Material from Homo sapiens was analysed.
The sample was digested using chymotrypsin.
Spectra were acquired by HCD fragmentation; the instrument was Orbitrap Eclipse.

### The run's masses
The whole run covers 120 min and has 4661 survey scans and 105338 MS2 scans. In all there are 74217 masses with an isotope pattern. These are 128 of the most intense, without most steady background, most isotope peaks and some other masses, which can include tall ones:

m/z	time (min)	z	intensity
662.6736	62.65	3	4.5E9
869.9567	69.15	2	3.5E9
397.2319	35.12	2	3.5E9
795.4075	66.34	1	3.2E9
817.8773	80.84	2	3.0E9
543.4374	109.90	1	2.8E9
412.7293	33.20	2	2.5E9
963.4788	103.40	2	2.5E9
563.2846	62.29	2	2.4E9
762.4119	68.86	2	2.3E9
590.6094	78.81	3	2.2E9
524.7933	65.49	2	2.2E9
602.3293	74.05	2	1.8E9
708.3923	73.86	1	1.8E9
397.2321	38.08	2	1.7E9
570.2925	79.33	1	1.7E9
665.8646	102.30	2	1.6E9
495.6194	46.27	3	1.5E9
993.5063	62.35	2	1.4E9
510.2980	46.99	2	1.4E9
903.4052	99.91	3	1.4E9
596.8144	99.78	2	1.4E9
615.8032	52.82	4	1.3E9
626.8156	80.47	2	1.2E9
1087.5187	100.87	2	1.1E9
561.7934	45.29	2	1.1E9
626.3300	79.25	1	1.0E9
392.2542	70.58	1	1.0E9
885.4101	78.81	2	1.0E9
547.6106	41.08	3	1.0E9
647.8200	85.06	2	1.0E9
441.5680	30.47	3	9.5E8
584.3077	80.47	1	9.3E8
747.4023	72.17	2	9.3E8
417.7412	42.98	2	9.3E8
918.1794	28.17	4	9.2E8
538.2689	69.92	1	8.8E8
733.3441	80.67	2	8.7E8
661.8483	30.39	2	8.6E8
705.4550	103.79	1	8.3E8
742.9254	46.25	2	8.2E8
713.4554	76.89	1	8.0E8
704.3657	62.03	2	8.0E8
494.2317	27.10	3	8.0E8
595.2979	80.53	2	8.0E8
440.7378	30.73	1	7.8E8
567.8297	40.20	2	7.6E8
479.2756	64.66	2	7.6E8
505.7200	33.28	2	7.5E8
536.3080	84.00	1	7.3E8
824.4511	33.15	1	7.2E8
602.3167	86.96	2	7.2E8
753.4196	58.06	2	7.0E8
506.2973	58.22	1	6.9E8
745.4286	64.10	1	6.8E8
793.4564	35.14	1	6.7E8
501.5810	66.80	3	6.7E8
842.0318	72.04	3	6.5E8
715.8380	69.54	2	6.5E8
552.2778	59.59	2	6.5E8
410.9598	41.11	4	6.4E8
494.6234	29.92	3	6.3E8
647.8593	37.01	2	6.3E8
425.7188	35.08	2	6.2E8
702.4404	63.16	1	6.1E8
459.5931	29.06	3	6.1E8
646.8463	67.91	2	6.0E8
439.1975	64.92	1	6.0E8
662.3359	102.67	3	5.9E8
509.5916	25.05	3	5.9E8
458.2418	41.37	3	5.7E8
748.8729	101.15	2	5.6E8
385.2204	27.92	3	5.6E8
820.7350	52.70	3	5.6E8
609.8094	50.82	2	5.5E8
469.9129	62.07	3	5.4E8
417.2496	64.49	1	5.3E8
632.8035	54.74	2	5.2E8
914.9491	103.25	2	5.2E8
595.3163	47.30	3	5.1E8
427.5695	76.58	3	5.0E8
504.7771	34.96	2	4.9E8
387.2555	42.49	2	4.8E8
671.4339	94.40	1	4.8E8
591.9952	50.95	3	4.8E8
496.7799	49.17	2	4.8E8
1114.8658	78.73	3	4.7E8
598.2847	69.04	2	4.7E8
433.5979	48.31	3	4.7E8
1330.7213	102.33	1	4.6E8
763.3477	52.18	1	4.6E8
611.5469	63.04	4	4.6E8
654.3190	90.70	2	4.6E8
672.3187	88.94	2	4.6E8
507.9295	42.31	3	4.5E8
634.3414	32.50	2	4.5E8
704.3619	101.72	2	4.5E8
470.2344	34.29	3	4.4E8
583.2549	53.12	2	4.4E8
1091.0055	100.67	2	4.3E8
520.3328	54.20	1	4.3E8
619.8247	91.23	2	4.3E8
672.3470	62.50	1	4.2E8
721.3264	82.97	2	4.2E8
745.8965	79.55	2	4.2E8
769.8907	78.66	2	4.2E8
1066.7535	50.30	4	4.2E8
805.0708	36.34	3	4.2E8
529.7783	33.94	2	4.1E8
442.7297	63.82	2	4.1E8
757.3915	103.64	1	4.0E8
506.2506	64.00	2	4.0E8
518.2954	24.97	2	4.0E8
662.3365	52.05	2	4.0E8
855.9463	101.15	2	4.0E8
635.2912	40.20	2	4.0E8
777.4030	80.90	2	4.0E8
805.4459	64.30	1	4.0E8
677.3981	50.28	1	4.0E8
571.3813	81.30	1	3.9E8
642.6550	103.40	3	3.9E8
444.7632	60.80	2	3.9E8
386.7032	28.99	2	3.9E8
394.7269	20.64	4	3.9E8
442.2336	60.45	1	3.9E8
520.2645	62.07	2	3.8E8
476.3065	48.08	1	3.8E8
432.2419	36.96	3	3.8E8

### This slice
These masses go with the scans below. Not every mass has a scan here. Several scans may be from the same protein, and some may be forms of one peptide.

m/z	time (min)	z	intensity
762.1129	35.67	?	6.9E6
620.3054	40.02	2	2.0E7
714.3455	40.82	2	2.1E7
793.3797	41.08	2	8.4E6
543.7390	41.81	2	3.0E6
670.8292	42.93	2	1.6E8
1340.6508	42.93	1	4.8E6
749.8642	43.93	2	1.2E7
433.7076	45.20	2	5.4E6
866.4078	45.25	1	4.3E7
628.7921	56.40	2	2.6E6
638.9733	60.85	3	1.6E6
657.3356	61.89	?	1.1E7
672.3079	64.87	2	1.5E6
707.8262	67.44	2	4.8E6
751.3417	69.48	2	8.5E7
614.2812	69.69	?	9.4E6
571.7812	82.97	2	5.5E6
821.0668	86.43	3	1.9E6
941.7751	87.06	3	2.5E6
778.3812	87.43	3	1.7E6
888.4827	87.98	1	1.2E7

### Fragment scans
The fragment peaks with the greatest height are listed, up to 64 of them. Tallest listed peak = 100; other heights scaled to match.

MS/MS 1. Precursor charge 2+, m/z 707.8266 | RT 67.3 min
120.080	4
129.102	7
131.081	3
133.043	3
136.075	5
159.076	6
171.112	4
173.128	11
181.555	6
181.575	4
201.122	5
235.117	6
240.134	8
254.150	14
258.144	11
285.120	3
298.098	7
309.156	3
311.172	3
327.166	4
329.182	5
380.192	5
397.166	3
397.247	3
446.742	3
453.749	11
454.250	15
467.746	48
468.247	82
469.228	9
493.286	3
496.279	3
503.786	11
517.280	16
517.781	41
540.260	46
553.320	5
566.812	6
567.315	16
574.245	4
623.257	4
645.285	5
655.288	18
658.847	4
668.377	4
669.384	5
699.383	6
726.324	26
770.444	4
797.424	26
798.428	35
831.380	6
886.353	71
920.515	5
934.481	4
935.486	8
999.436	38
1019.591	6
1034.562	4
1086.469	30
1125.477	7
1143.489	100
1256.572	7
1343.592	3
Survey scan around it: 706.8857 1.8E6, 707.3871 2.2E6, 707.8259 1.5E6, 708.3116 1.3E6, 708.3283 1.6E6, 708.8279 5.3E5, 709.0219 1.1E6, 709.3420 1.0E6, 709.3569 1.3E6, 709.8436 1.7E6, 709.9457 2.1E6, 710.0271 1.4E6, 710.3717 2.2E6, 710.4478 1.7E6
Marked peaks:
540.260 → y4
655.288 → y5
726.324 → y6
886.353 → y7
999.436 → y8
1086.469 → y9
1143.489 → y10
1256.572 → y11
159.076 → b2
329.182 → b4
1125.477 → y10-H2O
254.150 → b3-H2O
311.172 → b4-H2O
131.081 → a2
171.112 → internal IG
173.128 → internal SI-CO
201.122 → internal SI
240.134 → internal SIG-H2O
258.144 → internal SIG
133.043 → imm(C(cam))
136.075 → imm(Y)
Match: ASIGSLC(cam)ADARMY (prob. 0.99)
Protein: Myelin proteolipid protein (PLP1, P60201)

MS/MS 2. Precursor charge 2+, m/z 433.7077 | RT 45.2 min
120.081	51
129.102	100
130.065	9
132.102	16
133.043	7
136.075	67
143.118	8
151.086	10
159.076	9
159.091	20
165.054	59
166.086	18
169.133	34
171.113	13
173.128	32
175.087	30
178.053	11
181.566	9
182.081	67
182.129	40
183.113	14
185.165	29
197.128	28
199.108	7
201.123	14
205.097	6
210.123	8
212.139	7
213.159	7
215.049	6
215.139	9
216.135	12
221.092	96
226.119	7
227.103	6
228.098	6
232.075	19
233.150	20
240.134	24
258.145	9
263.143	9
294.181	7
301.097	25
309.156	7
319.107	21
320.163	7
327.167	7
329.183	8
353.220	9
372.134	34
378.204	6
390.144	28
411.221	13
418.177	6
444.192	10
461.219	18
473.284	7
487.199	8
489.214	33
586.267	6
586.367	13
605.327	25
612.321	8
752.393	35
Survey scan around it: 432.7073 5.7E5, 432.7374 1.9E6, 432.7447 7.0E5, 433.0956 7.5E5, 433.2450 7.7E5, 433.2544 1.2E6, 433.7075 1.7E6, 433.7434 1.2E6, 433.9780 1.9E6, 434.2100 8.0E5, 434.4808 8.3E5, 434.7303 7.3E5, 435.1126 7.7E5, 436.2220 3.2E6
Marked peaks:
182.081 → y1
378.204 → y3
232.075 → b2
319.107 → b3
390.144 → b4
489.214 → b5
586.267 → b6
301.097 → b3-H2O
372.134 → b4-H2O
461.219 → a5
240.134 → internal SAV-H2O
258.145 → internal SAV
418.177 → internal C(cam)SAV
133.043 → imm(C(cam))
136.075 → imm(Y)
Match: AC(cam)SAVPVY (prob. 0.99)
Protein: Myelin proteolipid protein (PLP1, P60201)

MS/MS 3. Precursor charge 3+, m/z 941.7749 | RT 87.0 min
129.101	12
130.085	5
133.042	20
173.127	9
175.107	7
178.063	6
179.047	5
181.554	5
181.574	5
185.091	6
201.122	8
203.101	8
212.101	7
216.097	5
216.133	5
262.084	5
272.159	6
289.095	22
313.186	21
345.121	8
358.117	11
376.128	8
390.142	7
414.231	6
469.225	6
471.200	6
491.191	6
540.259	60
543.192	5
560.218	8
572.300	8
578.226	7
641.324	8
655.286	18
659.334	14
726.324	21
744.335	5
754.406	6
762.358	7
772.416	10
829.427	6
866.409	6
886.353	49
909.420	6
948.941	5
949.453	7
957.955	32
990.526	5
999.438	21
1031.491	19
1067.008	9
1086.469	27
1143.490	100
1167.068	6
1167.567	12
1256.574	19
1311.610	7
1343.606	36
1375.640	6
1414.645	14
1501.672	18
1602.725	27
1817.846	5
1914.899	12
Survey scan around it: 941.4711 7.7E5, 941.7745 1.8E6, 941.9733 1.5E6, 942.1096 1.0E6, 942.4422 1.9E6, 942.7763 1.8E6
Compared with scan 1, this peptide measures about 1408.66 Da heavier. Recurring here: that scan's y4, y5, y6, y7, y8, y9, y10 and y11.
Marked peaks:
469.225 → y3
540.259 → y4
655.286 → y5
726.324 → y6
886.353 → y7
999.438 → y8
1086.469 → y9
1143.490 → y10
1256.574 → y11
1343.606 → y12
1414.645 → y13
1501.672 → y14
1602.725 → y15
1817.846 → y17
1914.899 → y18
957.955 → y18²⁺
1031.491 → y19²⁺
1067.008 → y20²⁺
1167.068 → y22²⁺
203.101 → b2
491.191 → b4
578.226 → b5
909.420 → b8
948.941 → y18-H2O²⁺
185.091 → b2-H2O
345.121 → b3-H2O
560.218 → b5-H2O
744.335 → b7-H2O
175.107 → a2
173.127 → internal SI-CO
201.122 → internal SI
216.097 → internal QS
216.133 → internal SK
262.084 → internal TC(cam)
272.159 → internal SIA
289.095 → internal C(cam)Q
313.186 → internal PSK
358.117 → internal C(cam)QS-H2O
376.128 → internal C(cam)QS
390.142 → internal TC(cam)Q
414.231 → internal PSKT
572.300 → internal PSKTSA
133.042 → imm(C(cam))
1167.567 → y22²⁺ iso1
Match: TTC(cam)QSIAFPSKTSASIGSLC(cam)ADARMY (prob. 0.99)
Protein: Myelin proteolipid protein (PLP1, P60201)

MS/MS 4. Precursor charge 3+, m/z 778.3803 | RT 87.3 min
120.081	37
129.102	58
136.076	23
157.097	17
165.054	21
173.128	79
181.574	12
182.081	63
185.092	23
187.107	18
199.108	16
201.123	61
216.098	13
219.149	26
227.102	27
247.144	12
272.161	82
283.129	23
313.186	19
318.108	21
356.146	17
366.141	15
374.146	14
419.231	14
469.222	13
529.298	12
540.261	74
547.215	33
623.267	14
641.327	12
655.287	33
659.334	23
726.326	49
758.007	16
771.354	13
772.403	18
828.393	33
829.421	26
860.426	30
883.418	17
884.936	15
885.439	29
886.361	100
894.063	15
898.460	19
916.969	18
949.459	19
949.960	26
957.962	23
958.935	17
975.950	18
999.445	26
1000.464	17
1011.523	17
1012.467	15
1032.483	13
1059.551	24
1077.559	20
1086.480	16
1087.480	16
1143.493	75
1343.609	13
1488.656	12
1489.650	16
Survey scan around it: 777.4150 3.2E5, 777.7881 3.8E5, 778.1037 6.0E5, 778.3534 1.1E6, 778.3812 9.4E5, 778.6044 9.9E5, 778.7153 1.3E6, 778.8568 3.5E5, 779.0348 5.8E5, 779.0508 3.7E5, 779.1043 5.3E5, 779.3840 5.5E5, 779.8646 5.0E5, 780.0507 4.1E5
Against scan 3, the neutral mass is about 490.18 Da lighter. Recurring here: that scan's y5, y6, y7, y8, y9, y10, y12 and y18²⁺. Moved by the same mass: scan 3's b8 to 419.231 (b4 here).
Marked peaks:
182.081 → y1
469.222 → y3
540.261 → y4
655.287 → y5
726.326 → y6
886.361 → y7
999.445 → y8
1086.480 → y9
1143.493 → y10
1343.609 → y12
957.962 → y18²⁺
201.123 → b2
272.161 → b3
419.231 → b4
1077.559 → b11
1059.551 → b11-H2O
659.334 → b14-NH3²⁺
173.128 → a2
157.097 → internal PS-CO
185.092 → internal PS
313.186 → internal PSK
120.081 → imm(F)
136.076 → imm(Y)
1087.480 → y9 iso1
Match: SIAFPSKTSASIGSLC(cam)ADARMY (prob. 0.99)
Protein: Myelin proteolipid protein (PLP1, P60201)

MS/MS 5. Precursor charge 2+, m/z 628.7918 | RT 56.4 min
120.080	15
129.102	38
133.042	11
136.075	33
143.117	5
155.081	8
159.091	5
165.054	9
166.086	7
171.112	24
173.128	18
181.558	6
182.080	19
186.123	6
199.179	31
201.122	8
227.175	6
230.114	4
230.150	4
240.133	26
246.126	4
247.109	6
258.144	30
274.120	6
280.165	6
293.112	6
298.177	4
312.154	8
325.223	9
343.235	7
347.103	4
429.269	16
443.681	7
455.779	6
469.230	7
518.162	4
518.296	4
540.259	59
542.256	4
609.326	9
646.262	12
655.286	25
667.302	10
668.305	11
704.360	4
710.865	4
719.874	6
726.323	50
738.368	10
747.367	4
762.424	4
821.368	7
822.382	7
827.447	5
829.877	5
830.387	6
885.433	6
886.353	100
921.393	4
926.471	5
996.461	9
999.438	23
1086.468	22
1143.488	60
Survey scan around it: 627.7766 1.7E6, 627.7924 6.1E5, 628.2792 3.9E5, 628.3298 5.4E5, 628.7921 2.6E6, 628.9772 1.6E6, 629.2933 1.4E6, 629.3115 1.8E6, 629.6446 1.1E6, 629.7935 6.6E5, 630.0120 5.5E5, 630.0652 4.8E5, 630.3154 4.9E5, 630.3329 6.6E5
Against scan 1, this peptide measures about 158.07 Da lighter. The peaks in common include that scan's y4, y5, y6, y7, y8, y9 and y10. Moved by the same mass: scan 1's b4 to 171.112 (b2 here).
Marked peaks:
182.080 → y1
540.259 → y4
655.286 → y5
726.323 → y6
886.353 → y7
443.681 → y7²⁺
999.438 → y8
1086.468 → y9
1143.488 → y10
171.112 → b2
258.144 → b3
240.133 → b3-H2O
143.117 → a2
230.150 → a3
173.128 → internal SL-CO
201.122 → internal SL
246.126 → internal LC(cam)-CO
274.120 → internal LC(cam)
347.103 → internal C(cam)AD
133.042 → imm(C(cam))
136.075 → imm(Y)
Match: IGSLC(cam)ADARMY (prob. 0.99)
Protein: Myelin proteolipid protein (PLP1, P60201)

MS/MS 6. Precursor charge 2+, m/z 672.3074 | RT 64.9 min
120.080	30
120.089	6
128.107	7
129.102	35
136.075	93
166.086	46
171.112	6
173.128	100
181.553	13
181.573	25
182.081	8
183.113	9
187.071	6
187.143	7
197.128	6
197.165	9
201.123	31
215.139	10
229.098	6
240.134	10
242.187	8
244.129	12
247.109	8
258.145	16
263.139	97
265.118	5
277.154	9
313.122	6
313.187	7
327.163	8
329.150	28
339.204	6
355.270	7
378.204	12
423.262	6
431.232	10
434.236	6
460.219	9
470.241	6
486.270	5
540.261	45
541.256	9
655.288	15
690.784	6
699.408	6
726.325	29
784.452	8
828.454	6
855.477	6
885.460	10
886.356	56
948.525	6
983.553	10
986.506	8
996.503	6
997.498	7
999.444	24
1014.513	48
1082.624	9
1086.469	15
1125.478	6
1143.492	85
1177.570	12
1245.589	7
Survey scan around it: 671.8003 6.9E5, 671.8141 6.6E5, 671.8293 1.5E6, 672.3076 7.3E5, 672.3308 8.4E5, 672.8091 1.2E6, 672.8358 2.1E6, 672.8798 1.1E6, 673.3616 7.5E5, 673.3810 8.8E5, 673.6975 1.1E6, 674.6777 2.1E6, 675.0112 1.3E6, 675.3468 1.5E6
Relative to scan 1, the neutral mass is about 71.04 Da lighter. The peaks in common include that scan's y4, y5, y6, y7, y8, y9 and y10. Shifted by that mass: scan 1's b4 to 258.145 (b3 here).
Marked peaks:
182.081 → y1
313.122 → y2
540.261 → y4
655.288 → y5
726.325 → y6
886.356 → y7
999.444 → y8
1086.469 → y9
1143.492 → y10
201.123 → b2
258.145 → b3
1125.478 → y10-H2O
183.113 → b2-H2O
240.134 → b3-H2O
327.163 → b4-H2O
173.128 → a2
171.112 → internal IG
187.071 → internal AD
136.075 → imm(Y)
Match: SIGSLC(cam)ADARMY (prob. 0.99)
Protein: Myelin proteolipid protein (PLP1, P60201)

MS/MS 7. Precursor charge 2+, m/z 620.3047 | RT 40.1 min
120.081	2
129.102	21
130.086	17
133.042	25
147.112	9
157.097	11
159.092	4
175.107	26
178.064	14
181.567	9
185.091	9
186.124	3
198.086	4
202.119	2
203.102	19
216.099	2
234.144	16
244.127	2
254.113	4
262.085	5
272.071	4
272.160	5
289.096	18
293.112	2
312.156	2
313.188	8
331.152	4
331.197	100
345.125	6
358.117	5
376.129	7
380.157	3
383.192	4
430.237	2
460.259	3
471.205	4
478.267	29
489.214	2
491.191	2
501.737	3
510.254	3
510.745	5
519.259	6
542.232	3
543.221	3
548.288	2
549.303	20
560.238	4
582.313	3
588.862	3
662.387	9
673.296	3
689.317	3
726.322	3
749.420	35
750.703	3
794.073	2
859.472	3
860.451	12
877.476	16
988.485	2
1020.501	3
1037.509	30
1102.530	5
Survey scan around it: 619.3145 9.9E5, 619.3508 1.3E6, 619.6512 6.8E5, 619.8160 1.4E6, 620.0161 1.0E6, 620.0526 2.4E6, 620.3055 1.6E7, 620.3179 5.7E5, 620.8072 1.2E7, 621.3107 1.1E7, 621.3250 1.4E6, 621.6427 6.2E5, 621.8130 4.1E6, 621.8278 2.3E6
Compared with scan 3, this peptide measures about 1583.71 Da lighter. The peaks in common include that scan's b2 and b4. Shifted by that mass: that scan's y17 to 234.144 (y2 here), y18 to 331.197 (y3 here).
Marked peaks:
147.112 → y1
234.144 → y2
331.197 → y3
478.267 → y4
549.303 → y5
662.387 → y6
749.420 → y7
877.476 → y8
1037.509 → y9
519.259 → y9²⁺
203.102 → b2
491.191 → b4
129.102 → y1-H2O
130.086 → y1-NH3
313.188 → y3-H2O
460.259 → y4-H2O
859.472 → y8-H2O
860.451 → y8-NH3
430.237 → y8-H2O²⁺
510.254 → y9-H2O²⁺
510.745 → y9-NH3²⁺
185.091 → b2-H2O
345.125 → b3-H2O
673.296 → b6-H2O
175.107 → a2
198.086 → internal QS-H2O
216.099 → internal QS
262.085 → internal TC(cam)
272.160 → internal SIA
289.096 → internal C(cam)Q
358.117 → internal C(cam)QS-H2O
376.129 → internal C(cam)QS
489.214 → internal C(cam)QSI
120.081 → imm(F)
133.042 → imm(C(cam))
Match: TTC(cam)QSIAFPSK (prob. 0.99)
Protein: Myelin proteolipid protein (PLP1, P60201)

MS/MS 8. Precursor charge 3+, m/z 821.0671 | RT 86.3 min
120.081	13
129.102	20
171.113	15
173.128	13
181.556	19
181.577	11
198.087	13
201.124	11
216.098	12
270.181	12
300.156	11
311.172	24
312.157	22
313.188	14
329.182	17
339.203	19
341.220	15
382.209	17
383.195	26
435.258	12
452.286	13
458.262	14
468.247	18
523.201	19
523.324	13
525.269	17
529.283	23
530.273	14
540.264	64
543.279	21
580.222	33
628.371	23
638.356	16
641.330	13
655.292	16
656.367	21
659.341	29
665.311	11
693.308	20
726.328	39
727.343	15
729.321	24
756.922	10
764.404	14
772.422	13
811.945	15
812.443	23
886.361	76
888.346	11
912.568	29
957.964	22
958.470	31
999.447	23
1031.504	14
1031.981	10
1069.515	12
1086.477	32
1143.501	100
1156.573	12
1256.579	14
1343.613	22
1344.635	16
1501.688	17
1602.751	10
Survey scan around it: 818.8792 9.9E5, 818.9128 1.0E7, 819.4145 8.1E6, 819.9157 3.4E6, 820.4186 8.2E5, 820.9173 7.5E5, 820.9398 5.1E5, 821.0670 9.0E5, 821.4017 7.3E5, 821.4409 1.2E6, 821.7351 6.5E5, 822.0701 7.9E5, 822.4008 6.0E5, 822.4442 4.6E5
Compared with scan 4, the neutral mass is about 128.06 Da heavier. The peaks in common include that scan's y5, y6, y7, y8, y9, y10, y12 and y18²⁺. Moved by the same mass: scan 4's b2 to 329.182 (b3 here).
Marked peaks:
540.264 → y4
655.292 → y5
726.328 → y6
886.361 → y7
999.447 → y8
1086.477 → y9
1143.501 → y10
1256.579 → y11
1343.613 → y12
1501.688 → y14
1602.751 → y15
957.964 → y18²⁺
1031.504 → y19²⁺
216.098 → b2
329.182 → b3
198.087 → b2-H2O
311.172 → b3-H2O
312.157 → b3-NH3
382.209 → b4-H2O
383.195 → b4-NH3
529.283 → b5-H2O
171.113 → internal IG
173.128 → internal SI-CO
201.124 → internal SI
313.188 → internal PSK
120.081 → imm(F)
958.470 → y18²⁺ iso1
Match: QSIAFPSKTSASIGSLC(cam)ADARMY (prob. 0.99)
Protein: Myelin proteolipid protein (PLP1, P60201)

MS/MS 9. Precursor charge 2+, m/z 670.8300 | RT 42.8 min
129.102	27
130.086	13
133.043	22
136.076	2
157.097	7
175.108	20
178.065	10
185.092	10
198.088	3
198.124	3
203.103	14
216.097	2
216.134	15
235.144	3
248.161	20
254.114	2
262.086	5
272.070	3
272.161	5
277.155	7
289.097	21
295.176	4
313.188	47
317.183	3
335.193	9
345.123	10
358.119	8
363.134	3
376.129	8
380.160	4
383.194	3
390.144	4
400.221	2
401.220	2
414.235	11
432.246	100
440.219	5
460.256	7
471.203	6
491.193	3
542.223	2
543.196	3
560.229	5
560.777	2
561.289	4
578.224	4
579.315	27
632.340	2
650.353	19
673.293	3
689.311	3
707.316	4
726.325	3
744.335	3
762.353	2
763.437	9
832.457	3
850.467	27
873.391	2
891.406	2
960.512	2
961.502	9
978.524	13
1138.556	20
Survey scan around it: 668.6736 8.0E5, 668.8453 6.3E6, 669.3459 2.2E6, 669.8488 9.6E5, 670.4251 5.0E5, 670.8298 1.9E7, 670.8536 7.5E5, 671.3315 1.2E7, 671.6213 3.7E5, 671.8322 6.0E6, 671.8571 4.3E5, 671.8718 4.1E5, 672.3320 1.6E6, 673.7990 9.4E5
Relative to scan 7, this peptide measures about 101.05 Da heavier. The peaks in common include scan 7's b2 and b4. Moved by the same mass: that scan's y1 to 248.161 (y2 here), y2 to 335.193 (y3 here), y3 to 432.246 (y4 here), y4 to 579.315 (y5 here), y5 to 650.353 (y6 here).
Marked peaks:
248.161 → y2
335.193 → y3
432.246 → y4
579.315 → y5
650.353 → y6
763.437 → y7
850.467 → y8
978.524 → y9
1138.556 → y10
203.103 → b2
363.134 → b3
491.193 → b4
578.224 → b5
762.353 → b7
317.183 → y3-H2O
414.235 → y4-H2O
632.340 → y6-H2O
832.457 → y8-H2O
960.512 → y9-H2O
961.502 → y9-NH3
560.777 → y10-H2O²⁺
185.092 → b2-H2O
345.123 → b3-H2O
673.293 → b6-H2O
744.335 → b7-H2O
891.406 → b8-H2O
175.108 → a2
198.088 → internal QS-H2O
198.124 → internal SK-H2O
216.097 → internal QS
216.134 → internal SK
262.086 → internal TC(cam)
272.161 → internal SIA
289.097 → internal C(cam)Q
295.176 → internal PSK-H2O
313.188 → internal PSK
358.119 → internal C(cam)QS-H2O
376.129 → internal C(cam)QS
390.144 → internal TC(cam)Q
400.221 → internal QSIA
460.256 → internal FPSK
133.043 → imm(C(cam))
Match: TTC(cam)QSIAFPSKT (prob. 0.99)
Protein: Myelin proteolipid protein (PLP1, P60201)

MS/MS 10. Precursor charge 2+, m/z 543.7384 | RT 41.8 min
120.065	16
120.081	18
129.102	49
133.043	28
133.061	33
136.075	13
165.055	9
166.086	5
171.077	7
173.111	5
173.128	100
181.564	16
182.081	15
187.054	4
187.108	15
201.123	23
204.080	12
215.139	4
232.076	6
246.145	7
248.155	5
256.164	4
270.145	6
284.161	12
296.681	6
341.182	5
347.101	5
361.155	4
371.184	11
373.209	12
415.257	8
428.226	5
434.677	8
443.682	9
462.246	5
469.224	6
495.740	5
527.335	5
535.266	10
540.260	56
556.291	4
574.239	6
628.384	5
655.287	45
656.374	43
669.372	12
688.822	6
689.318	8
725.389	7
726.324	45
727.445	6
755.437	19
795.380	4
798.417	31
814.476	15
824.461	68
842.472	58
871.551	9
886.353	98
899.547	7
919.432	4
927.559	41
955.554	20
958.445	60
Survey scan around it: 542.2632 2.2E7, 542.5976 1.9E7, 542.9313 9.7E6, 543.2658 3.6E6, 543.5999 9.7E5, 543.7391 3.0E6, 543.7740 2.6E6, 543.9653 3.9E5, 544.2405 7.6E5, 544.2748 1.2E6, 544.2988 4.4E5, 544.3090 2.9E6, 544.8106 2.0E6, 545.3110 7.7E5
Against scan 5, this peptide measures about 170.11 Da lighter. Recurring here: that scan's y1, y4, y5, y6, y7 and y7²⁺.
Marked peaks:
182.081 → y1
469.224 → y3
540.260 → y4
655.287 → y5
726.324 → y6
886.353 → y7
443.682 → y7²⁺
201.123 → b2
361.155 → b3
434.677 → y7-H2O²⁺
173.128 → a2
347.101 → internal C(cam)AD
133.043 → imm(C(cam))
136.075 → imm(Y)
Match: SLC(cam)ADARMY (prob. 0.99)
Protein: Myelin proteolipid protein (PLP1, P60201)

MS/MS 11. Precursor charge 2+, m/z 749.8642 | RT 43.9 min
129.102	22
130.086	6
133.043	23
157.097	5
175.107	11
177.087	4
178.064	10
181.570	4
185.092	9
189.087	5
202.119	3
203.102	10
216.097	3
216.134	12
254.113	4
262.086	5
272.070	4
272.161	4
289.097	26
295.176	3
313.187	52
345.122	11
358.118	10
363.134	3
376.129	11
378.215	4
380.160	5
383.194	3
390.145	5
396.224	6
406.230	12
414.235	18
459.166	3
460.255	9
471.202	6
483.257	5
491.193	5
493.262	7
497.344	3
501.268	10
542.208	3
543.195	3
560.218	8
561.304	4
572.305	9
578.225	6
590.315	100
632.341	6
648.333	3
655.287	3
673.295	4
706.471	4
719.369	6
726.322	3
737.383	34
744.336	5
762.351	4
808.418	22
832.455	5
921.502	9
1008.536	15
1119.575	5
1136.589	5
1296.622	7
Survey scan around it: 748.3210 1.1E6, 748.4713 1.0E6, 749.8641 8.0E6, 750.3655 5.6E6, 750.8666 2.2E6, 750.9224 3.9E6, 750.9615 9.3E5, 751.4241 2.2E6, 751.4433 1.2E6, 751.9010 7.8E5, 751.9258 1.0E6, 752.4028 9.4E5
Relative to scan 9, the neutral mass is about 158.07 Da heavier. The peaks in common include that scan's b2, b3, b4, b5 and b7. Moved by the same mass: that scan's y2 to 406.230 (y4 here), y3 to 493.262 (y5 here), y4 to 590.315 (y6 here), y5 to 737.383 (y7 here), y6 to 808.418 (y8 here).
Marked peaks:
177.087 → y2
406.230 → y4
493.262 → y5
590.315 → y6
737.383 → y7
808.418 → y8
921.502 → y9
1008.536 → y10
1136.589 → y11
1296.622 → y12
203.102 → b2
363.134 → b3
491.193 → b4
578.225 → b5
762.351 → b7
572.305 → y6-H2O
719.369 → y7-H2O
1119.575 → y11-NH3
185.092 → b2-H2O
345.122 → b3-H2O
560.218 → b5-H2O
673.295 → b6-H2O
744.336 → b7-H2O
175.107 → a2
189.087 → internal TS
216.097 → internal QS
216.134 → internal SK
262.086 → internal TC(cam)
272.161 → internal SIA
289.097 → internal C(cam)Q
295.176 → internal PSK-H2O
313.187 → internal PSK
358.118 → internal C(cam)QS-H2O
376.129 → internal C(cam)QS
390.145 → internal TC(cam)Q
414.235 → internal PSKT
460.255 → internal FPSK
501.268 → internal PSKTS
133.043 → imm(C(cam))
Match: TTC(cam)QSIAFPSKTSA (prob. 0.99)
Protein: Myelin proteolipid protein (PLP1, P60201)

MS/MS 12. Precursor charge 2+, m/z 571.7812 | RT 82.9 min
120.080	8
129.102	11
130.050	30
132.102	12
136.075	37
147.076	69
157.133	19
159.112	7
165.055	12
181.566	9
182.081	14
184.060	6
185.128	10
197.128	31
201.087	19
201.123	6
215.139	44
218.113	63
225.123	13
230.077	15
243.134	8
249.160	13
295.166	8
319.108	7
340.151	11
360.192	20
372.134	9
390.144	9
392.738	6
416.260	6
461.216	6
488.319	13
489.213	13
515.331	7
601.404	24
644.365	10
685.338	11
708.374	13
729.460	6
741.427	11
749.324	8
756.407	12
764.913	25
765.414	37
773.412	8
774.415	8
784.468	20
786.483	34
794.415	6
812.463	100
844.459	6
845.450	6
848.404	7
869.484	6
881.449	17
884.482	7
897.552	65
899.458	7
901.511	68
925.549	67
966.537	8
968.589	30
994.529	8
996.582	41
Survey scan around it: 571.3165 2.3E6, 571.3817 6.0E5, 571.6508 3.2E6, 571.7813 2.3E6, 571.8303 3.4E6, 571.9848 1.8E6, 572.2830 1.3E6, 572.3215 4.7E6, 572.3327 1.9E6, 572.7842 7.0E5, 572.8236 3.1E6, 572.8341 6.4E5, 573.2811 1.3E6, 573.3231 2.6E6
Compared with scan 2, the neutral mass is about 276.15 Da heavier. Recurring here: that scan's b3, b4, b5 and y1.
Marked peaks:
182.081 → y1
295.166 → y2
319.108 → b3
390.144 → b4
489.213 → b5
685.338 → b7
848.404 → b8
372.134 → b4-H2O
461.216 → a5
136.075 → imm(Y)
Match: AC(cam)SAVPVYIY (prob. 0.90)
Protein: Myelin proteolipid protein (PLP1, P60201)

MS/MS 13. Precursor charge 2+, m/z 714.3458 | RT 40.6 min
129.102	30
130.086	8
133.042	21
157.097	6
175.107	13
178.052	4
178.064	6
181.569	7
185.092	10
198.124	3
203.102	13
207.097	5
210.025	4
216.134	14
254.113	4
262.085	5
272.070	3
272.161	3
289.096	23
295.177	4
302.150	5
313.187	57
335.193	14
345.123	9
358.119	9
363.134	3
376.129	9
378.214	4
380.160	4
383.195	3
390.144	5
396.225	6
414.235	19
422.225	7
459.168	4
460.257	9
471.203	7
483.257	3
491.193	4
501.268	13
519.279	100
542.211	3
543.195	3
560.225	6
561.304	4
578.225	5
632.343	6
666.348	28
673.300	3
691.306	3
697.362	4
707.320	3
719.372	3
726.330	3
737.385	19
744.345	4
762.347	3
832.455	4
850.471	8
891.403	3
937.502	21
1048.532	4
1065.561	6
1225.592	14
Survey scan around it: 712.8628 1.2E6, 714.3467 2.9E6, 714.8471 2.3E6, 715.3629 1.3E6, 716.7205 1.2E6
Against scan 11, the neutral mass is about 71.04 Da lighter. The peaks in common include that scan's b2, b3, b4, b5 and b7. Moved by the same mass: scan 11's y4 to 335.193 (y3 here), y5 to 422.225 (y4 here), y6 to 519.279 (y5 here), y7 to 666.348 (y6 here), y8 to 737.385 (y7 here).
Marked peaks:
207.097 → y2
335.193 → y3
422.225 → y4
519.279 → y5
666.348 → y6
737.385 → y7
850.471 → y8
937.502 → y9
1065.561 → y10
1225.592 → y11
203.102 → b2
363.134 → b3
491.193 → b4
578.225 → b5
691.306 → b6
762.347 → b7
501.268 → y5-H2O
719.372 → y7-H2O
832.455 → y8-H2O
1048.532 → y10-NH3
185.092 → b2-H2O
345.123 → b3-H2O
673.300 → b6-H2O
891.403 → b8-H2O
175.107 → a2
198.124 → internal SK-H2O
216.134 → internal SK
262.085 → internal TC(cam)
272.161 → internal SIA
289.096 → internal C(cam)Q
295.177 → internal PSK-H2O
313.187 → internal PSK
358.119 → internal C(cam)QS-H2O
376.129 → internal C(cam)QS
390.144 → internal TC(cam)Q
414.235 → internal PSKT
460.257 → internal FPSK
133.042 → imm(C(cam))
Match: TTC(cam)QSIAFPSKTS (prob. 0.99)
Protein: Myelin proteolipid protein (PLP1, P60201)

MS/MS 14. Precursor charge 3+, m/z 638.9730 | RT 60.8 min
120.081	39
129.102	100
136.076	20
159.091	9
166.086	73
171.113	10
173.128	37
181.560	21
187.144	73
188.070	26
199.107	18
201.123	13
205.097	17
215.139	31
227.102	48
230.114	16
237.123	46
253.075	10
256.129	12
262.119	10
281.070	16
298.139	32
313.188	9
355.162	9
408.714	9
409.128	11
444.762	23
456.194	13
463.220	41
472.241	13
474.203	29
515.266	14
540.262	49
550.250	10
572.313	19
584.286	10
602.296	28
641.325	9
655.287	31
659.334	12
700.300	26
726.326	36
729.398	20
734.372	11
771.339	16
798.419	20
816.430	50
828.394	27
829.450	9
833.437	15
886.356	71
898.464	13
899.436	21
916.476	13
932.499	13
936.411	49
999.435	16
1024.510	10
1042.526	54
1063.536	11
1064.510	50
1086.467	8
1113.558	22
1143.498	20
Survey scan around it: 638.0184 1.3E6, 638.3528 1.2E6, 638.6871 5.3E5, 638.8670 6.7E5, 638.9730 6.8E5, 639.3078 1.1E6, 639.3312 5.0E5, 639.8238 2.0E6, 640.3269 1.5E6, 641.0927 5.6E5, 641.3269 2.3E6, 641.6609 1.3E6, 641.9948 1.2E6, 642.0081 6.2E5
Compared with scan 4, this peptide measures about 418.22 Da lighter. The peaks in common include that scan's y4, y5, y6, y7, y8, y9 and y10. Moved by the same mass: scan 4's b11 to 659.334 (b7 here).
Marked peaks:
540.262 → y4
655.287 → y5
726.326 → y6
886.356 → y7
999.435 → y8
1086.467 → y9
1143.498 → y10
313.188 → b3
572.313 → b6
659.334 → b7
829.450 → b9
916.476 → b10
262.119 → y4-NH3²⁺
199.107 → b4-NH3²⁺
641.325 → b7-H2O
898.464 → b10-H2O
899.436 → b10-NH3
136.076 → imm(Y)
Match: PSKTSASIGSLC(cam)ADARMY (prob. 0.99)
Protein: Myelin proteolipid protein (PLP1, P60201)

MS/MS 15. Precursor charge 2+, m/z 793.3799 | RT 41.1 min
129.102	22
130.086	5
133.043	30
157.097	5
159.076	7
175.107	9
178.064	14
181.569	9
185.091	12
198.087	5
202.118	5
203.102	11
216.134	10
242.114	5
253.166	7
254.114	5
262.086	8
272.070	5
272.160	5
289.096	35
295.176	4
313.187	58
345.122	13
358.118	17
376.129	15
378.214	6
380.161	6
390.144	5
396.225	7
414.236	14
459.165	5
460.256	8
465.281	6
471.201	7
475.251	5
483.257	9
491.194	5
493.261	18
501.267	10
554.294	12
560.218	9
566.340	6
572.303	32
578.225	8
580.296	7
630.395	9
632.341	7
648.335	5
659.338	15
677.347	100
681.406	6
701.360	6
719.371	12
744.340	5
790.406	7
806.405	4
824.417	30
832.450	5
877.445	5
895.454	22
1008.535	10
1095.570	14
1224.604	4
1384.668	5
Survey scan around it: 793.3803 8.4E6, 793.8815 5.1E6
Against scan 11, this peptide measures about 87.03 Da heavier. Recurring here: scan 11's b2, b4 and b5. Moved by the same mass: scan 11's y4 to 493.261 (y5 here), y5 to 580.296 (y6 here), y6 to 677.347 (y7 here), y7 to 824.417 (y8 here), y8 to 895.454 (y9 here).
Marked peaks:
493.261 → y5
580.296 → y6
677.347 → y7
824.417 → y8
895.454 → y9
1008.535 → y10
1095.570 → y11
203.102 → b2
491.194 → b4
578.225 → b5
159.076 → y2-H2O
475.251 → y5-H2O
659.338 → y7-H2O
806.405 → y8-H2O
877.445 → y9-H2O
185.091 → b2-H2O
345.122 → b3-H2O
560.218 → b5-H2O
744.340 → b7-H2O
175.107 → a2
272.160 → internal SIA
295.176 → internal PSK-H2O
313.187 → internal PSK
358.118 → internal C(cam)QS-H2O
376.129 → internal C(cam)QS
390.144 → internal TC(cam)Q
414.236 → internal PSKT
460.256 → internal FPSK
501.267 → internal PSKTS
572.303 → internal PSKTSA
133.043 → imm(C(cam))
Match: TTC(cam)QSIAFPSKTSAS (prob. 0.99)
Protein: Myelin proteolipid protein (PLP1, P60201)

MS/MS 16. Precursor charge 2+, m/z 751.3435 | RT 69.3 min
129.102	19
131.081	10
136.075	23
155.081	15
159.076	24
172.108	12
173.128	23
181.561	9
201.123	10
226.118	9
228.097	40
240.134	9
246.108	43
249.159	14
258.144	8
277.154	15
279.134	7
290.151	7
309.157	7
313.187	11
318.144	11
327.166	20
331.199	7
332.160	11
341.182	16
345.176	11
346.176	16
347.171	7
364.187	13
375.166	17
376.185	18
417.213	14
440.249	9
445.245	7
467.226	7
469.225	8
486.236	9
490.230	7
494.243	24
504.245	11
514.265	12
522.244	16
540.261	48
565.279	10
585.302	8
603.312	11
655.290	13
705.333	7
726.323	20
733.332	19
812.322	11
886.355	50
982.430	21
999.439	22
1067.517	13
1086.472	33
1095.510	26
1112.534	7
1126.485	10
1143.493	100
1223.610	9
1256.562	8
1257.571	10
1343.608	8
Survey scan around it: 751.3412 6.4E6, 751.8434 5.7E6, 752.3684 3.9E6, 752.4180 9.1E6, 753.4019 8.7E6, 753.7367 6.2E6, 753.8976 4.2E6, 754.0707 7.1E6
Compared with scan 1, this peptide measures about 87.03 Da heavier. Recurring here: that scan's y4, y5, y6, y7, y8, y9 and y10. Moved by the same mass: that scan's b2 to 246.108 (b3 here), y11 to 1343.608 (y12 here).
Marked peaks:
469.225 → y3
540.261 → y4
655.290 → y5
726.323 → y6
886.355 → y7
999.439 → y8
1086.472 → y9
1143.493 → y10
1343.608 → y12
159.076 → b2
246.108 → b3
228.097 → b3-H2O
341.182 → b4-H2O
131.081 → a2
173.128 → internal SI-CO
201.123 → internal SI
240.134 → internal SIG-H2O
258.144 → internal SIG
345.176 → internal SIGS
136.075 → imm(Y)
Match: SASIGSLC(cam)ADARMY (prob. 0.99)
Protein: Myelin proteolipid protein (PLP1, P60201)

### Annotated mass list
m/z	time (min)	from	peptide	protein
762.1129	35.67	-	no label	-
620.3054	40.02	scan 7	TTC(cam)QSIAFPSK	PLP1
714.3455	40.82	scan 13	TTC(cam)QSIAFPSKTS	PLP1
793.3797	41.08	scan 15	TTC(cam)QSIAFPSKTSAS	PLP1
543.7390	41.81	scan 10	SLC(cam)ADARMY	PLP1
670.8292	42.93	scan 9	TTC(cam)QSIAFPSKT	PLP1
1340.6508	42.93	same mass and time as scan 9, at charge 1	TTC(cam)QSIAFPSKT	PLP1
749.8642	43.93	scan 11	TTC(cam)QSIAFPSKTSA	PLP1
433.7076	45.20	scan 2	AC(cam)SAVPVY	PLP1
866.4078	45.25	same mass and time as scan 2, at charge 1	AC(cam)SAVPVY	PLP1
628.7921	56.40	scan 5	IGSLC(cam)ADARMY	PLP1
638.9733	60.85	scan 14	PSKTSASIGSLC(cam)ADARMY	PLP1
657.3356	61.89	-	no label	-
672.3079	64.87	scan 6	SIGSLC(cam)ADARMY	PLP1
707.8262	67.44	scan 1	ASIGSLC(cam)ADARMY	PLP1
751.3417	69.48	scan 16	SASIGSLC(cam)ADARMY	PLP1
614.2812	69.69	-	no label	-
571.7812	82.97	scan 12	AC(cam)SAVPVYIY	PLP1
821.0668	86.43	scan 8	QSIAFPSKTSASIGSLC(cam)ADARMY	PLP1
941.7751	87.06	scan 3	TTC(cam)QSIAFPSKTSASIGSLC(cam)ADARMY	PLP1
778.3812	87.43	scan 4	SIAFPSKTSASIGSLC(cam)ADARMY	PLP1
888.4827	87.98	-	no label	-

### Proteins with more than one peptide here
- Scans 1, 2, 3, 4, 5, 6, 7, 8, 9, 10, 11, 12, 13, 14, 15 and 16: 16 peptides of Myelin proteolipid protein (PLP1, P60201). These scans cover residues 168-177 and 182-207 of its 277 residues.